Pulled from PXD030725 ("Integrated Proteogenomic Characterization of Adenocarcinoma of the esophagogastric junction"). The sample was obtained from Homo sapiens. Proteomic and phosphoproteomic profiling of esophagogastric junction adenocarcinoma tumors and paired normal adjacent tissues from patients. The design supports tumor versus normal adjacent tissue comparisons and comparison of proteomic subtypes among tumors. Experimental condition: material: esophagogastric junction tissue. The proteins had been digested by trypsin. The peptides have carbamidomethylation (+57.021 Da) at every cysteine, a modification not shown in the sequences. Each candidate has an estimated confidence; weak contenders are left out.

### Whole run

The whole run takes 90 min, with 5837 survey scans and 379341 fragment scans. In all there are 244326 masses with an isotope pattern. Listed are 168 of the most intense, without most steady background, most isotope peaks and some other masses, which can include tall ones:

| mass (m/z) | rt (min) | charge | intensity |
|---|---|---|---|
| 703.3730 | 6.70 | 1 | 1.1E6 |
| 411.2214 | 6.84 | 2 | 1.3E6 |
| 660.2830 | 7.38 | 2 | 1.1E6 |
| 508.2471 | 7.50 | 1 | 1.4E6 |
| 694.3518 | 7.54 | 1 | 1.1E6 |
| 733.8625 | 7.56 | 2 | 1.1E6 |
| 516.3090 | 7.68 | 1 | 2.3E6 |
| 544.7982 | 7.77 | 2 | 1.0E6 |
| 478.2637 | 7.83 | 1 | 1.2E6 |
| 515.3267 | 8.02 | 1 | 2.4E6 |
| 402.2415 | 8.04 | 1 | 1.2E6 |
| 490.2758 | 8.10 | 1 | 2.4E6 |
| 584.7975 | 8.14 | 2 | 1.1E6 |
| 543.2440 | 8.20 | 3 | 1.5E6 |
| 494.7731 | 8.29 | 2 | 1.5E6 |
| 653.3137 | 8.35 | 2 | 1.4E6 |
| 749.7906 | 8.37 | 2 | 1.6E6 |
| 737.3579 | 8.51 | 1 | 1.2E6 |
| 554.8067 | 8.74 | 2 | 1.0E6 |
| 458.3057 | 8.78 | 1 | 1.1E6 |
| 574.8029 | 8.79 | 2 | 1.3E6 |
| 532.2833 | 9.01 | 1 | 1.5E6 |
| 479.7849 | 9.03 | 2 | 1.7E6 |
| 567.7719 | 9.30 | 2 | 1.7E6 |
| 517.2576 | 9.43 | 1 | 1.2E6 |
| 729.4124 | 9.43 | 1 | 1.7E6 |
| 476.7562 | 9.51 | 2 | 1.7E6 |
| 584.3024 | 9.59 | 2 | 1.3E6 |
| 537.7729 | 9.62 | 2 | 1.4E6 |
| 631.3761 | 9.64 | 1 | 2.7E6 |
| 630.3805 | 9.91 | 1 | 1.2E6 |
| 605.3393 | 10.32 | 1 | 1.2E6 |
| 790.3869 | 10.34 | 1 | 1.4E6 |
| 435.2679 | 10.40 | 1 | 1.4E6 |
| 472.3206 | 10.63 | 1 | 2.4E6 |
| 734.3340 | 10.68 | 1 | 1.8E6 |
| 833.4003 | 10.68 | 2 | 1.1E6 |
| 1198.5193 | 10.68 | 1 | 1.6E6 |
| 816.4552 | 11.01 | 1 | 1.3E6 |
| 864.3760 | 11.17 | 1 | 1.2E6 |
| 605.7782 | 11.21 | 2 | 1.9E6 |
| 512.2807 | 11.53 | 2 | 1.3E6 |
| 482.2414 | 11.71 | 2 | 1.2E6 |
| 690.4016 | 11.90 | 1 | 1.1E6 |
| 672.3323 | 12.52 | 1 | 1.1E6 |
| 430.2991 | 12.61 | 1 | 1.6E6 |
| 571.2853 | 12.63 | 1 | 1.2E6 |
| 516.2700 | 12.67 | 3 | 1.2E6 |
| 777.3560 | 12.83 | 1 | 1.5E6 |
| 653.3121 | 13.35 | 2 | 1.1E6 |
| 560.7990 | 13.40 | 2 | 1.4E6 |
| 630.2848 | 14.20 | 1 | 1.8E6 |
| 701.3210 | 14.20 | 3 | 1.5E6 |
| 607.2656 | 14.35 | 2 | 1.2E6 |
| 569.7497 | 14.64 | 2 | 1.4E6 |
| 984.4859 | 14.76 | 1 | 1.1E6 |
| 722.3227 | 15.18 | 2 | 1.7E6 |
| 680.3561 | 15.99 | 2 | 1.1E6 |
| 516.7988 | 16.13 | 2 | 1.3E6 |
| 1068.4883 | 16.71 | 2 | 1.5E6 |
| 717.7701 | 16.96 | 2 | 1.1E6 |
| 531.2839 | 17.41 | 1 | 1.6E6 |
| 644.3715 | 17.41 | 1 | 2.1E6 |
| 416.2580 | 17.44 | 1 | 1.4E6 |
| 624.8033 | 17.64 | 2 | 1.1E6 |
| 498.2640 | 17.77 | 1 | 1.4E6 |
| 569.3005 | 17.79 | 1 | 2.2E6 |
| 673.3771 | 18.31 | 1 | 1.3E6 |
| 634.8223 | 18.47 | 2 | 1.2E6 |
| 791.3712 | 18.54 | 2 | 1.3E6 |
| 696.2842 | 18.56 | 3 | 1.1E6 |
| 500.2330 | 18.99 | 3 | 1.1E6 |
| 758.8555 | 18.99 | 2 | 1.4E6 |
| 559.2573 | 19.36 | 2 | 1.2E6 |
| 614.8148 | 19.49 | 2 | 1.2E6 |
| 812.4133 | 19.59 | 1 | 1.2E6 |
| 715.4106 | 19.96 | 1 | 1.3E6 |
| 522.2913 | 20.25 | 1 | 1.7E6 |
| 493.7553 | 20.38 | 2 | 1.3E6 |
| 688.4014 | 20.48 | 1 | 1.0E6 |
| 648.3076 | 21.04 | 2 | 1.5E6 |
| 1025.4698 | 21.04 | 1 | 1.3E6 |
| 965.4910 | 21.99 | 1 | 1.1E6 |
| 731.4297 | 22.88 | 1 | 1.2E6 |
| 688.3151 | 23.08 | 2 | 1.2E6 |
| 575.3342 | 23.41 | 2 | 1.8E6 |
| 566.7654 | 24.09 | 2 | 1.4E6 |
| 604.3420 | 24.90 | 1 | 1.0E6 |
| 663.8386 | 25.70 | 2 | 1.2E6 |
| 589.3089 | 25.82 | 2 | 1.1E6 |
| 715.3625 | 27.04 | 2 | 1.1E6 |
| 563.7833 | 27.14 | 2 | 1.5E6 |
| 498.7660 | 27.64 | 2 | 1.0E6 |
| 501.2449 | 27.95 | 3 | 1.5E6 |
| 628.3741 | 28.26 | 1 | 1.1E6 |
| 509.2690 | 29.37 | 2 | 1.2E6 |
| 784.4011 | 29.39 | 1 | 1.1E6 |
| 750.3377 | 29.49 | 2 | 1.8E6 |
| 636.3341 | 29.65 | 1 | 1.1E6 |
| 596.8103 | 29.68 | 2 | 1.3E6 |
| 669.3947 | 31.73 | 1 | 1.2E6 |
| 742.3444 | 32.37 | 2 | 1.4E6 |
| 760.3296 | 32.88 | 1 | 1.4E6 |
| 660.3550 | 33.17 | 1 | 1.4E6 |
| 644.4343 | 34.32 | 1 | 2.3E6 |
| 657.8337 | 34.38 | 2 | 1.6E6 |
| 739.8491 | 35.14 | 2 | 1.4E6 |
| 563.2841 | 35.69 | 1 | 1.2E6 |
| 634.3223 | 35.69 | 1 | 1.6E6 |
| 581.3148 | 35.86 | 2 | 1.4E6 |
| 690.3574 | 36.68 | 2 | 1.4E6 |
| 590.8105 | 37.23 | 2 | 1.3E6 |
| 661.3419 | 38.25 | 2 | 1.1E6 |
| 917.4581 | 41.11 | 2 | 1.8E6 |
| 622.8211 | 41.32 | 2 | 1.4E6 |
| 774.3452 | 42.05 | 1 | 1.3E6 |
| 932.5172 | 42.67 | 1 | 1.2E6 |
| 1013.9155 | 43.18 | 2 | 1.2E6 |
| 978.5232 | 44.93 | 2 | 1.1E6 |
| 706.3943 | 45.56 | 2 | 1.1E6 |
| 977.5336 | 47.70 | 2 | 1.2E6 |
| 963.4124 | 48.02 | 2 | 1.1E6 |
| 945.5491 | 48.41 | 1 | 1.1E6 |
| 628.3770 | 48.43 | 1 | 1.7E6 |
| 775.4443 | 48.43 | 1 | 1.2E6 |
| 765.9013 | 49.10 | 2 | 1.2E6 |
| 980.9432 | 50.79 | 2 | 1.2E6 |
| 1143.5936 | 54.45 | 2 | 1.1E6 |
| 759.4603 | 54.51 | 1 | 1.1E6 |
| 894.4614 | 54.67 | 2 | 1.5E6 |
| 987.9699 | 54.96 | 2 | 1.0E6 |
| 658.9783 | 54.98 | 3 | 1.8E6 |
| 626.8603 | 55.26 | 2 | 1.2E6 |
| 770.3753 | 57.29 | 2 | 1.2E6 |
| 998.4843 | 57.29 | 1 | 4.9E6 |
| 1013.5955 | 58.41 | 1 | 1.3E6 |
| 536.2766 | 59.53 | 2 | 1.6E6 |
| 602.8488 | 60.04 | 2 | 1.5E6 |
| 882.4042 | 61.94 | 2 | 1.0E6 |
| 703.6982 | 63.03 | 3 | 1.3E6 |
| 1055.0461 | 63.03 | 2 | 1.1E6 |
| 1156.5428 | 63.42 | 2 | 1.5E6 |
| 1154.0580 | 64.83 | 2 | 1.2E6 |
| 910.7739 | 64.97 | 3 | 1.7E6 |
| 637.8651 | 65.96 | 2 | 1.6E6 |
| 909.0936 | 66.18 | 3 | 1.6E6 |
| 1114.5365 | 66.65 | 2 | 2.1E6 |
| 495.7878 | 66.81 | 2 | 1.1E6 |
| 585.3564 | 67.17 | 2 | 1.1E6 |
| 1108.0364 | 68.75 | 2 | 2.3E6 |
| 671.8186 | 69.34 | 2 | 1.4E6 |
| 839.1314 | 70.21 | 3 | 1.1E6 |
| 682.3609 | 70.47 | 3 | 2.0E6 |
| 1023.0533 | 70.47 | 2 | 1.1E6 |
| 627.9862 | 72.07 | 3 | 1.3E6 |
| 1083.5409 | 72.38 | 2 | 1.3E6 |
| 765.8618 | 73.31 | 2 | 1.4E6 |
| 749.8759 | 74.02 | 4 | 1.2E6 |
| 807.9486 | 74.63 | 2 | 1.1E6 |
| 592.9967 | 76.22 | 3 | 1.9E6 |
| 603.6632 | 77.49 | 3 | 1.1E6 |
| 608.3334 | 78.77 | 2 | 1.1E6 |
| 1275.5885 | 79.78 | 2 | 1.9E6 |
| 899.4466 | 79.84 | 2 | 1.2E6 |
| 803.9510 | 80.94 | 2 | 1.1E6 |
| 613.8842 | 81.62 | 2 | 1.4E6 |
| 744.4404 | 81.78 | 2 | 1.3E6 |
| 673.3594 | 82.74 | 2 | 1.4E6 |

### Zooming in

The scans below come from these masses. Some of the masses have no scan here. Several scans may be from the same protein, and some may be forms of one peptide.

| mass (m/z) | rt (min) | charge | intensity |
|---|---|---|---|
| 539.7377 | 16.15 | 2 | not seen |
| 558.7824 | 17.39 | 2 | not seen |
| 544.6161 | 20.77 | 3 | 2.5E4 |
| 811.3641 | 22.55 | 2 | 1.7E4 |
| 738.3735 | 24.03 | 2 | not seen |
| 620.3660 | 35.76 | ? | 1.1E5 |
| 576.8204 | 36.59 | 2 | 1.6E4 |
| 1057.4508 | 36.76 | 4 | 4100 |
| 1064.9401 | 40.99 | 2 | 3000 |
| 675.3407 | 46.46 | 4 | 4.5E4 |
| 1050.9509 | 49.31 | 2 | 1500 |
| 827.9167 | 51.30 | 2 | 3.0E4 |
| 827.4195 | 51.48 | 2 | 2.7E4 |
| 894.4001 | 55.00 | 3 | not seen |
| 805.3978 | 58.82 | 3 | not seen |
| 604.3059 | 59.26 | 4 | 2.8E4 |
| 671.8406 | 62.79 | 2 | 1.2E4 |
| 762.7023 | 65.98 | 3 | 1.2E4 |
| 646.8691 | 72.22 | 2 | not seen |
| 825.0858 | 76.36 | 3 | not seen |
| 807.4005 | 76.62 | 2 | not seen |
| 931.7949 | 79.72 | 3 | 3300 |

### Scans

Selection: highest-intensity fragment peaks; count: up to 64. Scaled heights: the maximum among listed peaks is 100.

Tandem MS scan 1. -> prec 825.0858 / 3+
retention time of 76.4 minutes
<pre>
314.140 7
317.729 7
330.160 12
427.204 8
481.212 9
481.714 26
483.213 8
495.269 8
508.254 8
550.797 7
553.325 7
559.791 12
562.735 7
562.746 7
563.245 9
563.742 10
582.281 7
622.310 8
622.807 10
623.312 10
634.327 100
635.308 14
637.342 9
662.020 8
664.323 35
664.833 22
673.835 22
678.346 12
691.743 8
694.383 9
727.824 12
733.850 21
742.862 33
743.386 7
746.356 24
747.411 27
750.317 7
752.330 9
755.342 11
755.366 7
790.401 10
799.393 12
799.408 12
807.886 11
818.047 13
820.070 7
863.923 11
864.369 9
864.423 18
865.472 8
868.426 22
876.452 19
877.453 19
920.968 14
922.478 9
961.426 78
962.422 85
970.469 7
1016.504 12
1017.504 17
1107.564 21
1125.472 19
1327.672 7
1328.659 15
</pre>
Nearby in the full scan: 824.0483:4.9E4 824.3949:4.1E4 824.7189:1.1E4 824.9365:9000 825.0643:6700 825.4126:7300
Peptide call: FILTQLHQDMQELEIPQAYR
Confidence in the match: 0.90
Source protein: PAN2-PAN3 deadenylation complex catalytic subunit PAN2 (PAN2, Q504Q3)
Ion assignments:
y5: 634.327
y6: 747.411
y7: 876.452
y8(2+): 495.269
y9(2+): 559.791
b11(2+): 678.346
b12(2+): 742.862
b13(2+): 799.408
b14(2+): 863.923
y9-H2O(2+): 550.797
b12-H2O(2+): 733.850
b13-H2O(2+): 790.401
b14(2+) isotope: 864.423
y7 isotope: 877.453

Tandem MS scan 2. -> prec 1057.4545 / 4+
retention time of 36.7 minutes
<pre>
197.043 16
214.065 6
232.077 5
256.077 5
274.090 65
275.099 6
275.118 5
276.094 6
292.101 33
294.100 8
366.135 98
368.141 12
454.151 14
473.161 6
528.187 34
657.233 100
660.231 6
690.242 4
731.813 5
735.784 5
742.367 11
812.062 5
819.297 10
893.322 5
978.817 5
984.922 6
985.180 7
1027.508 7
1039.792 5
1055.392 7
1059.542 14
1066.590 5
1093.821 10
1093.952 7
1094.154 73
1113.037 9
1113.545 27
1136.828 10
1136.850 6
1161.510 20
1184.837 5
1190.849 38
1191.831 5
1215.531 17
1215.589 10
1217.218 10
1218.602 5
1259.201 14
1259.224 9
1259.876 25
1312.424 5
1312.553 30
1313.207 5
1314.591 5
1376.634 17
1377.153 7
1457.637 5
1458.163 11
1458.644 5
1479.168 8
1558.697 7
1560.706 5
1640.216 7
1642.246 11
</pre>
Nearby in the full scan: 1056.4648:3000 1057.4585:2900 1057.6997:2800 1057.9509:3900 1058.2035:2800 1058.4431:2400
Peptide call: unidentified

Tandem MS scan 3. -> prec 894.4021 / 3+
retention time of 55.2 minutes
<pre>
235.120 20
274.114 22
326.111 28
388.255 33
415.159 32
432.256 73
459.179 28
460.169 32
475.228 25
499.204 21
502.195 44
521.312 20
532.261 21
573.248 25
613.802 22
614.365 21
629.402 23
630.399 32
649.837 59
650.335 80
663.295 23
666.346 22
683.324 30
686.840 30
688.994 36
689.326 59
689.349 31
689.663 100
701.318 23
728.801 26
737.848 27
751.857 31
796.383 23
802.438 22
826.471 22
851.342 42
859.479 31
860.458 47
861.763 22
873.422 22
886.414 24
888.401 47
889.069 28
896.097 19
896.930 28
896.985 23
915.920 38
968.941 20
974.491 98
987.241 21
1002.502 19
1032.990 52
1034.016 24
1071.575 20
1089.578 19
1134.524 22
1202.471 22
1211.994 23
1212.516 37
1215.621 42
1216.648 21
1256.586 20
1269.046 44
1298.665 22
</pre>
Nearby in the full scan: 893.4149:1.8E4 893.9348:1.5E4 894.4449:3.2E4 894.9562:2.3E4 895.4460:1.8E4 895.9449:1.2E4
Peptide call: [Gln->pyro-Glu]-QTMASDPHSLEEFCSDPHAVAGALK
Confidence in the match: 0.90
Source protein: Bargin (BARGIN, Q6ZT62) (or a close relative)
Ion assignments:
y4: 388.255
y7: 629.402
y9(2+): 432.256
y13(2+): 686.840
y17(2+): 915.920
y19(2+): 1032.990
b4: 415.159
b5: 502.195
b8: 851.342
b13(2+): 728.801
b3-H2O: 326.111
parent-H2O(3+): 888.401

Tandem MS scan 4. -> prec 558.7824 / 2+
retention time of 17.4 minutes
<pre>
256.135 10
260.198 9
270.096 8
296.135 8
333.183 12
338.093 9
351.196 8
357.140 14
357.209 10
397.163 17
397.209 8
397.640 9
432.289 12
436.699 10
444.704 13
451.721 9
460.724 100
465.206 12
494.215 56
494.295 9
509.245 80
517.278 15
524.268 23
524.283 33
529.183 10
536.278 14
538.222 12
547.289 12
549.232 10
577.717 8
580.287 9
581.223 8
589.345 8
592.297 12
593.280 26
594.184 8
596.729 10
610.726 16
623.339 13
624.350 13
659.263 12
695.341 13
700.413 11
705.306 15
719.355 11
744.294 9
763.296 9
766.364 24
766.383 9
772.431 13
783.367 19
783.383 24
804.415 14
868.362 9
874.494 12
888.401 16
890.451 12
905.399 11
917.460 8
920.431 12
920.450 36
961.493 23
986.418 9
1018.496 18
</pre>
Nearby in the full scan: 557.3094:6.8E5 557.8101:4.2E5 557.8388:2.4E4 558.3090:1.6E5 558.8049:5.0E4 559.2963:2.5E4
Peptide call: VPHCVPISAH
Confidence in the match: 0.99
Source protein: Developmentally-regulated GTP-binding protein 1 (DRG1, Q9Y295)
Ion assignments:
y5: 524.283
y7: 783.383
y8: 920.450
y8(2+): 460.724
y9(2+): 509.245
b4: 494.215
b5: 593.280
b8: 890.451
b9: 961.493
y3-H2O: 296.135
y8-H2O(2+): 451.721
int(HCV): 397.163

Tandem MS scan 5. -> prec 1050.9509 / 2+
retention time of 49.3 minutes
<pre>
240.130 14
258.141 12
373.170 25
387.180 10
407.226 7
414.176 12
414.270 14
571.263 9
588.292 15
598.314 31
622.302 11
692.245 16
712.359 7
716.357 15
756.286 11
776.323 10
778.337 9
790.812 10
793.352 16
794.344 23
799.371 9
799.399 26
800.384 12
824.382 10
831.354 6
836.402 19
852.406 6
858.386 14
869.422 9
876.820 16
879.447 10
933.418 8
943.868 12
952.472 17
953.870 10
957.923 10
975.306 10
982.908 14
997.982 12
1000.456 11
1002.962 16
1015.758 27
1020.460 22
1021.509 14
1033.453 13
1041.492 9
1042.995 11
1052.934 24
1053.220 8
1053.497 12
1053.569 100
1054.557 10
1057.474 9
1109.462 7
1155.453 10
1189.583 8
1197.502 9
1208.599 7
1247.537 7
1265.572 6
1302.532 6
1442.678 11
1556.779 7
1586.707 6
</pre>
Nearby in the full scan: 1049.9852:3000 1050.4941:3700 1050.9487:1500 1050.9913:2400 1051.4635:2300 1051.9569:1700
Peptide call: GEVTEMFSYEESNPKDPAA
Confidence in the match: 0.99
Source protein: Signal peptide peptidase (HM13, Q8TCT9)
Ion assignments:
y3: 258.141
y4: 373.170
y6: 598.314
y7: 712.359
y8: 799.399
y10: 1057.474
y14(2+): 793.352
y17(2+): 957.923
b4: 387.180
b7: 794.344
b11: 1302.532
b7-H2O: 776.323
b10-H2O: 1155.453

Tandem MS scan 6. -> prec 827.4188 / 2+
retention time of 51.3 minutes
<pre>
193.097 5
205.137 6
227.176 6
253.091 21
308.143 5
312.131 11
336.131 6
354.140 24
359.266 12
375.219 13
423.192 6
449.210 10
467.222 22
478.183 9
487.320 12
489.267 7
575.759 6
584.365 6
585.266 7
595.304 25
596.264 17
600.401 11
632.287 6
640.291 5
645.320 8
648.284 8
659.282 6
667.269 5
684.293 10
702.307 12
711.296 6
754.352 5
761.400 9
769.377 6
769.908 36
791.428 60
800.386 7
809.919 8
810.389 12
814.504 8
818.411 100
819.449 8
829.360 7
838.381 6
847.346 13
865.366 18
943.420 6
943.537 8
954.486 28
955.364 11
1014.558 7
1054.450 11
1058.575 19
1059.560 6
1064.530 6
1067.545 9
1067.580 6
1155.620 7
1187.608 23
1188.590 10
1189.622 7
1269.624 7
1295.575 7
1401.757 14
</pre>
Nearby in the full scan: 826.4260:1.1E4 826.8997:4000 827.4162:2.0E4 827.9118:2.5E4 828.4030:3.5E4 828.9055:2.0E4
Peptide call: DHTLEDEDVIQIVK
Confidence in the match: 0.99
Source protein: Developmentally-regulated GTP-binding protein 1 (DRG1, Q9Y295)
Ion assignments:
y3: 359.266
y4: 487.320
y5: 600.401
y7: 814.504
y8: 943.537
y9: 1058.575
y10: 1187.608
y12: 1401.757
y13(2+): 769.908
b2: 253.091
b3: 354.140
b4: 467.222
b5: 596.264
b6: 711.296
b8: 955.364
b8(2+): 478.183
b9: 1054.450
b11: 1295.575
b11(2+): 648.284
y13-NH3(2+): 761.400
b3-H2O: 336.131
b4-H2O: 449.210
parent-H2O(2+): 818.411
Probable co-eluting peptide: GSGQGDSLYPVGYLDK (2+, m/z 828.40): y5 595.304, b8 702.307, y7 791.428, b9 865.366, y8 954.486, y9 1067.580, y11 1269.624

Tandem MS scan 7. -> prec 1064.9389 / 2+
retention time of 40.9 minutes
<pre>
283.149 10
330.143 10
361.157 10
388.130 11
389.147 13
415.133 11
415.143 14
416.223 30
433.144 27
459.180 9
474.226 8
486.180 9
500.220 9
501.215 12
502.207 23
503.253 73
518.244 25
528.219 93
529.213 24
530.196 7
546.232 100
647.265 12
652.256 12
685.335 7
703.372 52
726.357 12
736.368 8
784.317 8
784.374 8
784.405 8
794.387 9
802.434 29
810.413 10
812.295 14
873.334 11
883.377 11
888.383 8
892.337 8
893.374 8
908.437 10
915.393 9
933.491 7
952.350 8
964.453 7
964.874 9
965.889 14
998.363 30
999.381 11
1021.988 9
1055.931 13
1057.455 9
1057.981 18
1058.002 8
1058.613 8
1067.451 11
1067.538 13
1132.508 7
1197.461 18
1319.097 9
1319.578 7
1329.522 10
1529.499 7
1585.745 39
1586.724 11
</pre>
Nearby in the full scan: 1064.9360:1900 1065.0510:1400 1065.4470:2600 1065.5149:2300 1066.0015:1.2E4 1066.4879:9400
Peptide call: SICLDQNTQAWCDTCEK
Confidence in the match: 0.90
Source protein: PAN2-PAN3 deadenylation complex catalytic subunit PAN2 (PAN2, Q504Q3)
Ion assignments:
y5: 652.256
y6: 812.295
y7: 998.363
y9: 1197.461
y15(2+): 964.874
b3: 361.157
b8-NH3: 915.393
parent-H2O(2+): 1055.931

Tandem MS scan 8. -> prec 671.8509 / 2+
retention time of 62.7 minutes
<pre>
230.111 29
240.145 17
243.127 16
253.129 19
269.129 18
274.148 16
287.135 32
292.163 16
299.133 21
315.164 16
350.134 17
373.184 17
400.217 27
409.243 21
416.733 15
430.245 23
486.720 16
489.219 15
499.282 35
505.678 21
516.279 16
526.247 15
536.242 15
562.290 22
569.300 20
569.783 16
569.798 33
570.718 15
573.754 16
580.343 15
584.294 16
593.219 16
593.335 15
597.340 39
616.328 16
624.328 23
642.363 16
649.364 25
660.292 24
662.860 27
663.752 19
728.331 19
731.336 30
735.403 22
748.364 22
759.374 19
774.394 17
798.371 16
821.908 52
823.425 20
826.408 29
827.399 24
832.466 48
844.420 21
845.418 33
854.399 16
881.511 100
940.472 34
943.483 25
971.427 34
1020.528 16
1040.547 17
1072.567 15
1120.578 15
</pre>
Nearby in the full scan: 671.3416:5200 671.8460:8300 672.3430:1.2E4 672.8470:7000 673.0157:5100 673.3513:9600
Peptide call: M[Oxidation]TPSNIAIVLGPN
Confidence in the match: 0.75
Could also be: MTP[Oxidation]SNIAIVLGPN (0.20)
These differ only in where the modification sits.
Source protein: Bargin (BARGIN, Q6ZT62) (or a close relative)
Ion assignments (first sequence):
y2: 230.111
y3: 287.135
y4: 400.217
y5: 499.282
b6: 660.292
b7: 731.336
b8: 844.420
b9: 943.483
b8-H2O: 826.408
b8-NH3: 827.399
parent-H2O(2+): 662.860
int(PSN): 299.133
int(SNI): 315.164

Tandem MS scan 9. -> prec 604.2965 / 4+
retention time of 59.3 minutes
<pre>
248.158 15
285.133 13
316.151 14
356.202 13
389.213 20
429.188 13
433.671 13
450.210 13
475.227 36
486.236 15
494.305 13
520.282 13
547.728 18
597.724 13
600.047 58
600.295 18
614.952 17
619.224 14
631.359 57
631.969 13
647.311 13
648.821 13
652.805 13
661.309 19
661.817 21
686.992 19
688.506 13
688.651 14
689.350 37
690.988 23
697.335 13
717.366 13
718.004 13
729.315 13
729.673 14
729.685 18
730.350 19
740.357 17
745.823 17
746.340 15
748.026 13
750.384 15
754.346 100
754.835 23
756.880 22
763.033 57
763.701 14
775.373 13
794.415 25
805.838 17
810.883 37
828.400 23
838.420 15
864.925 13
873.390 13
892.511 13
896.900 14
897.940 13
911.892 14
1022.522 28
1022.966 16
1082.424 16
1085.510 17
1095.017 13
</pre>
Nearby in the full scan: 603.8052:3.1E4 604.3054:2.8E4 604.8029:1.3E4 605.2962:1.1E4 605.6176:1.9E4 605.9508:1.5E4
Peptide call: KVEQCRDEYLADLYHFVTK
Confidence in the match: 0.90
Source protein: Bargin (BARGIN, Q6ZT62) (or a close relative)
Ion assignments:
y2: 248.158
y5: 631.359
y6: 794.415
y8: 1022.522
y17(3+): 729.673
b10(2+): 661.309
b12(2+): 754.346
b13(2+): 810.883
b12-NH3(2+): 745.823
parent-NH3(4+): 600.047
parent-NH3(4+) isotope: 600.295

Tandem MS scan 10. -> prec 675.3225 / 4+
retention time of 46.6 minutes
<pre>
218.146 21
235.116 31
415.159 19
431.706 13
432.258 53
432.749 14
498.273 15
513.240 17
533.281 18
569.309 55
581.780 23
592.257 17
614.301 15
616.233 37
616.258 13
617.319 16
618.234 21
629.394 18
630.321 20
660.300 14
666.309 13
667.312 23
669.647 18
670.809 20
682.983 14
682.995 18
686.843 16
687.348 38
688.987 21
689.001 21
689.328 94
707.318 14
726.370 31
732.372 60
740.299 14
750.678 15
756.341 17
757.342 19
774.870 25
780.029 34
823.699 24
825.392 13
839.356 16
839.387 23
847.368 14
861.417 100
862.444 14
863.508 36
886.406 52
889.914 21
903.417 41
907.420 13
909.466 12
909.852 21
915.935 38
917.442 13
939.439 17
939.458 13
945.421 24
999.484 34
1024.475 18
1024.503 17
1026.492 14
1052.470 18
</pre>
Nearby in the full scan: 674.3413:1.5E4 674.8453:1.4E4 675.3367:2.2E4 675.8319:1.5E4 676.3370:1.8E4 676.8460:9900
Compared with scan 3, the neutral mass is about 17.08 Da heavier. Recurring here: that scan's y7, y9(2+), y13(2+) and y17(2+).
Peptide call: QTMASDPHSLEEFCSDPHAVAGALK
Confidence in the match: 0.90
Source protein: Bargin (BARGIN, Q6ZT62) (or a close relative)
Ion assignments:
y7: 629.394
y9: 863.508
y9(2+): 432.258
y11(2+): 533.281
y13(2+): 686.843
y17(2+): 915.935
y19(3+): 689.001
y21(3+): 756.341
y22(3+): 780.029
y23(3+): 823.699
y17-NH3(2+): 907.420
y19-NH3(2+): 1024.475
b4-NH3: 415.159
b6-H2O: 616.233
b16-NH3(2+): 909.852
parent-H2O(4+): 670.809
Probable co-eluting peptide: RQNVAYEYLCHLEEAK (3+, m/z 674.99): b6 732.372, b7 861.417, y7 886.406, y8 999.484

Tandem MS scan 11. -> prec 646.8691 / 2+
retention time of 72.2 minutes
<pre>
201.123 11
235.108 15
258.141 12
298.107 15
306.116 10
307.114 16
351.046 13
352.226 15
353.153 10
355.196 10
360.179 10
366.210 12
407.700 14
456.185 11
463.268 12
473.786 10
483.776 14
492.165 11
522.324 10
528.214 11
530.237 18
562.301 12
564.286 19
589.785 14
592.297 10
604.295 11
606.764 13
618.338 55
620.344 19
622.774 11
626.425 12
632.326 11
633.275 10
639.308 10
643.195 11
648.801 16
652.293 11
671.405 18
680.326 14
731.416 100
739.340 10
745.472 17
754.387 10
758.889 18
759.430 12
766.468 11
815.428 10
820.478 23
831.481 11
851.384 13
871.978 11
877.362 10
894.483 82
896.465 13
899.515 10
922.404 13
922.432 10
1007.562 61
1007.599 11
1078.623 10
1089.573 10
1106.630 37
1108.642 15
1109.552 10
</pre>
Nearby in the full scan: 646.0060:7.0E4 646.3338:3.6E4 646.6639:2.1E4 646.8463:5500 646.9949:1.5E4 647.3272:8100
Peptide call: HAQPALLYLVPA
Confidence in the match: 0.55
Source protein: Signal peptide peptidase (HM13, Q8TCT9), if the peptide is right
Ion assignments:
b6: 618.338
b7: 731.416
b7(2+): 366.210
b8: 894.483
b9: 1007.562
b10: 1106.630
int(PALLYL): 671.405

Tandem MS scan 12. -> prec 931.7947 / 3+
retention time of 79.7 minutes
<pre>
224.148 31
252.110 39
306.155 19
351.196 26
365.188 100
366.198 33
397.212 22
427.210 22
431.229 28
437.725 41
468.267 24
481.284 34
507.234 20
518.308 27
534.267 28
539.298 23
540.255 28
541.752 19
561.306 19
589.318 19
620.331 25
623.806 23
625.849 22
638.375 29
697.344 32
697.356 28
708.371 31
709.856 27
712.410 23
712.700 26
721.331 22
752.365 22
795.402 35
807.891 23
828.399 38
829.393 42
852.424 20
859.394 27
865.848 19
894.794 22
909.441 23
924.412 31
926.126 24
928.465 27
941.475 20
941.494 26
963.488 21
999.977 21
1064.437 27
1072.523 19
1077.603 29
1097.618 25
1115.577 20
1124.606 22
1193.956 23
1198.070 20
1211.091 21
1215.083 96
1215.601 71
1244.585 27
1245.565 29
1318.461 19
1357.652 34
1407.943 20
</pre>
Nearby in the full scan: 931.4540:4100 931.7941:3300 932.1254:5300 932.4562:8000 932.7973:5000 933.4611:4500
Peptide call: NHIPVFSPALTDGSLGDMIFFHSYK
Confidence in the match: 0.99
Source protein: Deoxyhypusine synthase (DHPS, P49366)
Ion assignments:
y3: 397.212
y4: 534.267
y6: 828.399
y7: 941.494
y8: 1072.523
y10: 1244.585
y11: 1357.652
y15(2+): 859.394
y18(2+): 999.977
y22(2+): 1215.083
b2: 252.110
b3: 365.188
b5: 561.306
b6: 708.371
b7: 795.402
b9: 963.488
b11(2+): 589.318
b8-H2O(2+): 437.725
b14-H2O(2+): 709.856
b17-H2O(2+): 852.424
parent-NH3(3+): 926.126
int(PVFS): 431.229

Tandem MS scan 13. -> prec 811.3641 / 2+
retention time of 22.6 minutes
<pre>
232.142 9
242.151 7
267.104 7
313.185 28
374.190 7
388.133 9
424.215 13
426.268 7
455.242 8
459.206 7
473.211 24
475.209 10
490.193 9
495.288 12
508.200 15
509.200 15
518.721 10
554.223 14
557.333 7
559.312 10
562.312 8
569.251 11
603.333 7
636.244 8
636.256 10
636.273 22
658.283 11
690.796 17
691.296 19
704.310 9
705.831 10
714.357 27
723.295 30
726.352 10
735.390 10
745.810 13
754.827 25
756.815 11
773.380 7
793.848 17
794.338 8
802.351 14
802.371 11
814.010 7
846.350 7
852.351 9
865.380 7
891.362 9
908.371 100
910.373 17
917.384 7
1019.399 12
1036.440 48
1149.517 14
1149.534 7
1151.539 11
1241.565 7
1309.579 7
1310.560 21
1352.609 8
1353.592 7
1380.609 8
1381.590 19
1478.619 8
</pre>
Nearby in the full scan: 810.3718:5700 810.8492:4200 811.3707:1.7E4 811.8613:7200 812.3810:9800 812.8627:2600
Peptide call: LQACLQGQSGADMDK
Confidence in the match: 0.99
Source protein: Bargin (BARGIN, Q6ZT62) (or a close relative)
Ion assignments:
y4: 508.200
y6: 636.273
y7: 723.295
y9: 908.371
y10: 1036.440
y10(2+): 518.721
y11: 1149.517
y13: 1380.609
y13(2+): 690.796
y14(2+): 754.827
b2: 242.151
b3: 313.185
b4: 473.211
b6: 714.357
y4-H2O: 490.193
y9-NH3: 891.362
y10-NH3: 1019.399
y14-H2O(2+): 745.810
parent-H2O(2+): 802.371
y13(2+) isotope: 691.296

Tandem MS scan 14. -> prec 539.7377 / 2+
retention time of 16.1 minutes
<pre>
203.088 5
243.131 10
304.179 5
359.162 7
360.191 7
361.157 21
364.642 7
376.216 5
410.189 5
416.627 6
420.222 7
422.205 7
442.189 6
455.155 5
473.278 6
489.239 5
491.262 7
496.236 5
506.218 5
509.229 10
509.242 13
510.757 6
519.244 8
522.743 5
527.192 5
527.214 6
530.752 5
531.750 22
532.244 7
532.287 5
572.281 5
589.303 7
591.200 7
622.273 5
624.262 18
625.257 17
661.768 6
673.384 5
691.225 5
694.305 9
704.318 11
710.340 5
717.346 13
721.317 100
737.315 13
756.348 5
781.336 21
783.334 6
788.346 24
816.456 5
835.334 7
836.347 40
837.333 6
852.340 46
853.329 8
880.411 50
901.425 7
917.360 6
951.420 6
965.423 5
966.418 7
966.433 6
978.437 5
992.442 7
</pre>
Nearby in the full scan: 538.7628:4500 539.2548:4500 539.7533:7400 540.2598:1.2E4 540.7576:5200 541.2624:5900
Peptide call: ELDPDSSMGK
Confidence in the match: 0.99
Source protein: Bargin (BARGIN, Q6ZT62) (or a close relative)
Ion assignments:
y4: 422.205
y5: 509.242
y6: 624.262
y7: 721.317
y7(2+): 361.157
y8: 836.347
b2: 243.131

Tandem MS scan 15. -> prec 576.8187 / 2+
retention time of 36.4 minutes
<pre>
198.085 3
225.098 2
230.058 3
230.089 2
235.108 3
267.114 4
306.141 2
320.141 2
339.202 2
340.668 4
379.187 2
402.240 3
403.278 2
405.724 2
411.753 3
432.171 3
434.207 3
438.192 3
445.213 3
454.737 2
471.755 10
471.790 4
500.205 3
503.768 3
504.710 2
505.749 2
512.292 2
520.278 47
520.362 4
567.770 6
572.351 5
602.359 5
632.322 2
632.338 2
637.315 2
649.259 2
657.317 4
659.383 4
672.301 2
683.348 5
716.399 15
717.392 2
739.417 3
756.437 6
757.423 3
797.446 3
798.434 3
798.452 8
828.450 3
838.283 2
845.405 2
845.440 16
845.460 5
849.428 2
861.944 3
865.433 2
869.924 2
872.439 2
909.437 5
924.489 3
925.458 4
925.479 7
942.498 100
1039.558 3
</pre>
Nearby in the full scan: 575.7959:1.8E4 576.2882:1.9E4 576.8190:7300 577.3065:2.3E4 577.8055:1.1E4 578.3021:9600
Peptide call: LPPENLSNLR
Confidence in the match: 0.99
Source protein: Bargin (BARGIN, Q6ZT62) (or a close relative)
Ion assignments:
y3: 402.240
y5: 602.359
y6: 716.399
y7: 845.440
y8: 942.498
y8(2+): 471.755
y9: 1039.558
y9(2+): 520.278
b8: 865.433
y8-H2O: 924.489
y8-NH3: 925.479

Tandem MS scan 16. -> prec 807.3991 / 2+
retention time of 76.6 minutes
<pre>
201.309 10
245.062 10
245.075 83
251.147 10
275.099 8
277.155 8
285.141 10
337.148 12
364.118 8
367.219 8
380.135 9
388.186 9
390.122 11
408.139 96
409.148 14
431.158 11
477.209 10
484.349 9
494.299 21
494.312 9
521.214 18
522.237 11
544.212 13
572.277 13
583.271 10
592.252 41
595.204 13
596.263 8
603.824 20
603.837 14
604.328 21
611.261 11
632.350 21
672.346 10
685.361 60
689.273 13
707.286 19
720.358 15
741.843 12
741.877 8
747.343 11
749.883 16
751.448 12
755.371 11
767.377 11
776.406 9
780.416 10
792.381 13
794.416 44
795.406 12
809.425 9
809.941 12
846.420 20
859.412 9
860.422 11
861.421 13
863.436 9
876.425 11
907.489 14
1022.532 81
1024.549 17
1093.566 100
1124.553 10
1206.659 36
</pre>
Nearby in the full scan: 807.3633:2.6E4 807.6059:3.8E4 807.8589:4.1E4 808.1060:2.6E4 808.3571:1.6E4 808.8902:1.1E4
Peptide call: DEYLADLYHFVTK
Confidence in the match: 0.99
Source protein: Bargin (BARGIN, Q6ZT62) (or a close relative)
Ion assignments:
y4: 494.299
y6: 794.416
y7: 907.489
y8: 1022.532
y9: 1093.566
y10: 1206.659
y10(2+): 603.824
y11(2+): 685.361
y12(2+): 749.883
b2: 245.075
b3: 408.139
b5: 592.252
b6: 707.286
y6-H2O: 776.406
b3-H2O: 390.122
b6-H2O: 689.273
int(YL): 277.155
y10(2+) isotope: 604.328

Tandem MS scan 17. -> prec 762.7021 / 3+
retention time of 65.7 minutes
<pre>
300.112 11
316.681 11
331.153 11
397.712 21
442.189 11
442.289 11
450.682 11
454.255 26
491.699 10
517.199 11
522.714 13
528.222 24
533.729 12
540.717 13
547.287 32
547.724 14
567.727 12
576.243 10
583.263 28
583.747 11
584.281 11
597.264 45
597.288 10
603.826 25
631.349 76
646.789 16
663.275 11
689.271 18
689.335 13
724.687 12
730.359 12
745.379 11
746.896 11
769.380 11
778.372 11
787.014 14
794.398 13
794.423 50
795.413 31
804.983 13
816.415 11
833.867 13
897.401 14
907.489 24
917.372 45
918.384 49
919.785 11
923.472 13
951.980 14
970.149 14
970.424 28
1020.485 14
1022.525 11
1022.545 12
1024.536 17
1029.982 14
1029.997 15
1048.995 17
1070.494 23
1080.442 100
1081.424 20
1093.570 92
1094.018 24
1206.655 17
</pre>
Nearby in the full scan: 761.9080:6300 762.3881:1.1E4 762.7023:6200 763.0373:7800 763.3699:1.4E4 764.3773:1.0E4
Against scan 9, this peptide measures about 128.07 Da lighter. The peaks in common include that scan's y5, y6 and y8. Shifted by that mass, divided by the ion's charge: scan 9's b10(2+) to 597.264 (b9(2+) here).
Peptide call: VEQCRDEYLADLYHFVTK
Confidence in the match: 0.99
Source protein: Bargin (BARGIN, Q6ZT62) (or a close relative)
Ion assignments:
y5: 631.349
y6: 794.423
y6(2+): 397.712
y7: 907.489
y7(2+): 454.255
y8: 1022.525
y9: 1093.570
y9(2+): 547.287
y10: 1206.655
y10(2+): 603.826
y17(2+): 1094.018
b4: 517.199
b7: 917.372
b8: 1080.442
b8(2+): 540.717
b9(2+): 597.264
b15(2+): 970.424
b17(2+): 1070.494
y16-H2O(2+): 1020.485
b7-NH3(2+): 450.682

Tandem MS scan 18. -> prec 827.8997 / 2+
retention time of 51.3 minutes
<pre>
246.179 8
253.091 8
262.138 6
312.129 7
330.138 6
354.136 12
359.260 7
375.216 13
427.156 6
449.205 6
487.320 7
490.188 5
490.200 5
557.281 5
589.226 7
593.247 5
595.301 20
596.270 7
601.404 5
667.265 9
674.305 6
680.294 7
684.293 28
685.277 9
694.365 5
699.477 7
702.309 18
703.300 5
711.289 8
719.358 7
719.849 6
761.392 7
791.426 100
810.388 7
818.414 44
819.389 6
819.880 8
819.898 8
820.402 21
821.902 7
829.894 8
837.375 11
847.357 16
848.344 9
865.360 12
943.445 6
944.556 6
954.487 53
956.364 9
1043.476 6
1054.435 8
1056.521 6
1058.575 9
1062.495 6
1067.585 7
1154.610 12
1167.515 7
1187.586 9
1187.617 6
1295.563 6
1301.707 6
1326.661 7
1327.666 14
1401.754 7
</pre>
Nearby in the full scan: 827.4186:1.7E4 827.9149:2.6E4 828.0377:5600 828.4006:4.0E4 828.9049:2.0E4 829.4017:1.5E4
Peptide call: DHTLEDEDVIQIVK selected as M+1
Confidence in the match: 0.55
Source protein: Developmentally-regulated GTP-binding protein 1 (DRG1, Q9Y295), if the peptide is right
Ion assignments:
y2: 246.179
y3: 359.260
y4: 487.320
y6: 699.477
y9: 1058.575
y10: 1187.617
y12: 1401.754
b2: 253.091
b3: 354.136
b5: 596.270
b6: 711.289
b9: 1054.435
b10: 1167.515
b11: 1295.563
y13-NH3(2+): 761.392
parent-H2O(2+): 818.414

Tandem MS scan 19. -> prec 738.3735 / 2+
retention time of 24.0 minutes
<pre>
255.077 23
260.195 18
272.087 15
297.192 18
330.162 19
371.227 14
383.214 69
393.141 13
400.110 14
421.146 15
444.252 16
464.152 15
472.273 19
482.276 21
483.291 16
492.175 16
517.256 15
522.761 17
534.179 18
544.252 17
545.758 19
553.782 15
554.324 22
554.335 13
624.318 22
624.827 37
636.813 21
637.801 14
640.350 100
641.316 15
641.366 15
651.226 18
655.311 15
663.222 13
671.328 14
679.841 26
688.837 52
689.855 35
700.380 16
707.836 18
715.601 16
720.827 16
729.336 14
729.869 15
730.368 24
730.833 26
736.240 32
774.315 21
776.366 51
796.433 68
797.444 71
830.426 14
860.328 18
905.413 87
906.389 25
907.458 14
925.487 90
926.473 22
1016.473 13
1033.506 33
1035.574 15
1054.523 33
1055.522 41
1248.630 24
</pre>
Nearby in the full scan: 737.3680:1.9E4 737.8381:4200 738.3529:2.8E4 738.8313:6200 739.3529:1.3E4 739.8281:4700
Peptide call: VETLKEEEEELK
Confidence in the match: 0.99
Source protein: Bargin (BARGIN, Q6ZT62) (or a close relative)
Ion assignments:
y2: 260.195
y6: 776.366
y7: 905.413
y8: 1033.506
y8(2+): 517.256
y10(2+): 624.318
y11(2+): 688.837
b3: 330.162
b6: 700.380
b9(2+): 544.252
y3-H2O: 371.227
y8-NH3: 1016.473
y11-H2O(2+): 679.841
b5-NH3: 554.324
parent-NH3(2+): 729.869
int(ETLK): 472.273
parent-NH3(2+) isotope: 730.368
Probable co-eluting peptide: DSSMEEGVSAVAHR (2+, m/z 737.83): y3 383.214, y6 640.350, b7 736.240, y8 796.433, y10 1054.523

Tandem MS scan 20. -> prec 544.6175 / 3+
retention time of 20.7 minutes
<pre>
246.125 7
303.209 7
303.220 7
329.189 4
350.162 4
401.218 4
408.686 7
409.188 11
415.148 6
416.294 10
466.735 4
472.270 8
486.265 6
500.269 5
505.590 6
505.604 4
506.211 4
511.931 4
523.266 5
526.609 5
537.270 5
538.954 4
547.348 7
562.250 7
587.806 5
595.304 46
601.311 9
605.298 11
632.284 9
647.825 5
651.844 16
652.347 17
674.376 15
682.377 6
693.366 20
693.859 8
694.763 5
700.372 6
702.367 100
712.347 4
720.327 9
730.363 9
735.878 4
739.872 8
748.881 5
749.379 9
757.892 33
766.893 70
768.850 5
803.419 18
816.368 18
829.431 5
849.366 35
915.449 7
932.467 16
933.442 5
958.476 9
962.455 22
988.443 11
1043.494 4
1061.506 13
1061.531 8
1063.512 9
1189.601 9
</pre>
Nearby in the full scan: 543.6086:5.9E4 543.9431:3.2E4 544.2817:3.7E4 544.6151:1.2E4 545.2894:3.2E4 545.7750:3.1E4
Relative to scan 19, this peptide measures about 156.10 Da heavier. Recurring here: that scan's b6. Moved by the same mass, divided by the ion's charge: scan 19's y2 to 416.294 (y3 here), y6 to 932.467 (y7 here), y7 to 1061.506 (y8 here), y8 to 1189.601 (y9 here), y8(2+) to 595.304 (y9(2+) here).
Peptide call: VETLKEEEEELKR
Confidence in the match: 0.99
Source protein: Bargin (BARGIN, Q6ZT62) (or a close relative)
Ion assignments:
y2: 303.209
y3: 416.294
y5: 674.376
y6: 803.419
y7: 932.467
y7(2+): 466.735
y8: 1061.506
y9: 1189.601
y9(2+): 595.304
y10(2+): 651.844
y11(2+): 702.367
y12(2+): 766.893
b6: 700.372
b7: 829.431
b8: 958.476
y7-NH3: 915.449
y8-H2O: 1043.494
y11-H2O(2+): 693.366
y11-NH3(2+): 693.859
y12-H2O(2+): 757.892
b6-H2O: 682.377
parent-NH3(3+): 538.954
int(LKEE): 500.269
y10(2+) isotope: 652.347

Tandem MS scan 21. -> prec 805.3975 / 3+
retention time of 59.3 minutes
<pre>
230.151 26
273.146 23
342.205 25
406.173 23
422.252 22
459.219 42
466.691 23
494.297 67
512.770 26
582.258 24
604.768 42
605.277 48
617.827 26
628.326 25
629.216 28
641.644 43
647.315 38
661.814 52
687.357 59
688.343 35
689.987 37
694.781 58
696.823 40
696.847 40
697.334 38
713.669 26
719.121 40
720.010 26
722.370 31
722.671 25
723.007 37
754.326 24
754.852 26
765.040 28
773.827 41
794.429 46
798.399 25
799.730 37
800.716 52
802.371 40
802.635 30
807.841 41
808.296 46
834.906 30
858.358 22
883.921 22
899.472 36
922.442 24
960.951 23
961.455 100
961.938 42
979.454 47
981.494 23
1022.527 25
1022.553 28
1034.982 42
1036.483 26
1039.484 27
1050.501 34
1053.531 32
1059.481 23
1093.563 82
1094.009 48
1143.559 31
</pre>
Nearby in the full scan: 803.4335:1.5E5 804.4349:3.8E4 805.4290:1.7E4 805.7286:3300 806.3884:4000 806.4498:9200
Compared with scan 17, the neutral mass is about 128.09 Da heavier. The peaks in common include that scan's y6, y8, y9 and y17(2+). Shifted by that mass, divided by the ion's charge: scan 17's b8(2+) to 604.768 (b9(2+) here).
Peptide call: KVEQCRDEYLADLYHFVTK
Confidence in the match: 0.90
Source protein: Bargin (BARGIN, Q6ZT62) (or a close relative)
Ion assignments:
y4: 494.297
y6: 794.429
y8: 1022.527
y9: 1093.563
y17(2+): 1094.009
y18(2+): 1143.559
b9(2+): 604.768
b11(2+): 696.823
b15(2+): 960.951
y2-H2O: 230.151
y13-H2O(2+): 798.399
b13-NH3(2+): 802.371
b14-NH3(2+): 883.921
parent-NH3(3+): 799.730

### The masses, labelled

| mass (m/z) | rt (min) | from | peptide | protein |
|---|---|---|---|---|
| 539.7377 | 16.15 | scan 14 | ELDPDSSMGK | BARGIN (or a close relative) |
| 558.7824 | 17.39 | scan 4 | VPHCVPISAH | DRG1 |
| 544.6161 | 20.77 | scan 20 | VETLKEEEEELKR | BARGIN (or a close relative) |
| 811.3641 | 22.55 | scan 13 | LQACLQGQSGADMDK | BARGIN (or a close relative) |
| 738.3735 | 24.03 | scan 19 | VETLKEEEEELK | BARGIN (or a close relative) |
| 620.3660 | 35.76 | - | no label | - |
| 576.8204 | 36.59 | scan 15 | LPPENLSNLR | BARGIN (or a close relative) |
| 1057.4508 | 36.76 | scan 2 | no label | - |
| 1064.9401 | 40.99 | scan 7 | SICLDQNTQAWCDTCEK | PAN2 |
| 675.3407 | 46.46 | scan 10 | QTMASDPHSLEEFCSDPHAVAGALK | BARGIN (or a close relative) |
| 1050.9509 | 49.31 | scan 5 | GEVTEMFSYEESNPKDPAA | HM13 |
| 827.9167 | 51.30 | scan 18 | DHTLEDEDVIQIVK selected as M+1 (uncertain) | DRG1, if the peptide is right |
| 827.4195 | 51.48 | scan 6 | DHTLEDEDVIQIVK | DRG1 |
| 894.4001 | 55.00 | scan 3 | [Gln->pyro-Glu]-QTMASDPHSLEEFCSDPHAVAGALK | BARGIN (or a close relative) |
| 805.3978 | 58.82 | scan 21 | KVEQCRDEYLADLYHFVTK | BARGIN (or a close relative) |
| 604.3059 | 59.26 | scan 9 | KVEQCRDEYLADLYHFVTK | BARGIN (or a close relative) |
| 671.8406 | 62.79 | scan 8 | M[Oxidation]TPSNIAIVLGPN (site uncertain) | BARGIN (or a close relative) |
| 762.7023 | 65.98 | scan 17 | VEQCRDEYLADLYHFVTK | BARGIN (or a close relative) |
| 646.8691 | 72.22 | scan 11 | HAQPALLYLVPA (uncertain) | HM13, if the peptide is right |
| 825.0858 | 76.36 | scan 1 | FILTQLHQDMQELEIPQAYR | PAN2 |
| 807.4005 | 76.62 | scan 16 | DEYLADLYHFVTK | BARGIN (or a close relative) |
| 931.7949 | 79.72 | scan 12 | NHIPVFSPALTDGSLGDMIFFHSYK | DHPS |

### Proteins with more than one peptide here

- Scans 1 and 7: 2 peptides of PAN2-PAN3 deadenylation complex catalytic subunit PAN2 (PAN2, Q504Q3). These scans cover residues 619-638 and 708-724 of its 1202 residues.
- Scans 3, 8, 9, 10, 13, 14, 15, 16, 17, 19, 20 and 21: 10 peptides of Bargin (BARGIN, Q6ZT62). These scans cover residues 61-75, 95-104, 196-227, 333-357, 399-408 and 426-438 of its 677 residues. Each could also come from a close relative.
- Scans 4 and 6: 2 peptides of Developmentally-regulated GTP-binding protein 1 (DRG1, Q9Y295). These scans cover residues 264-273 and 353-366 of its 367 residues. Scan 18 may belong here too.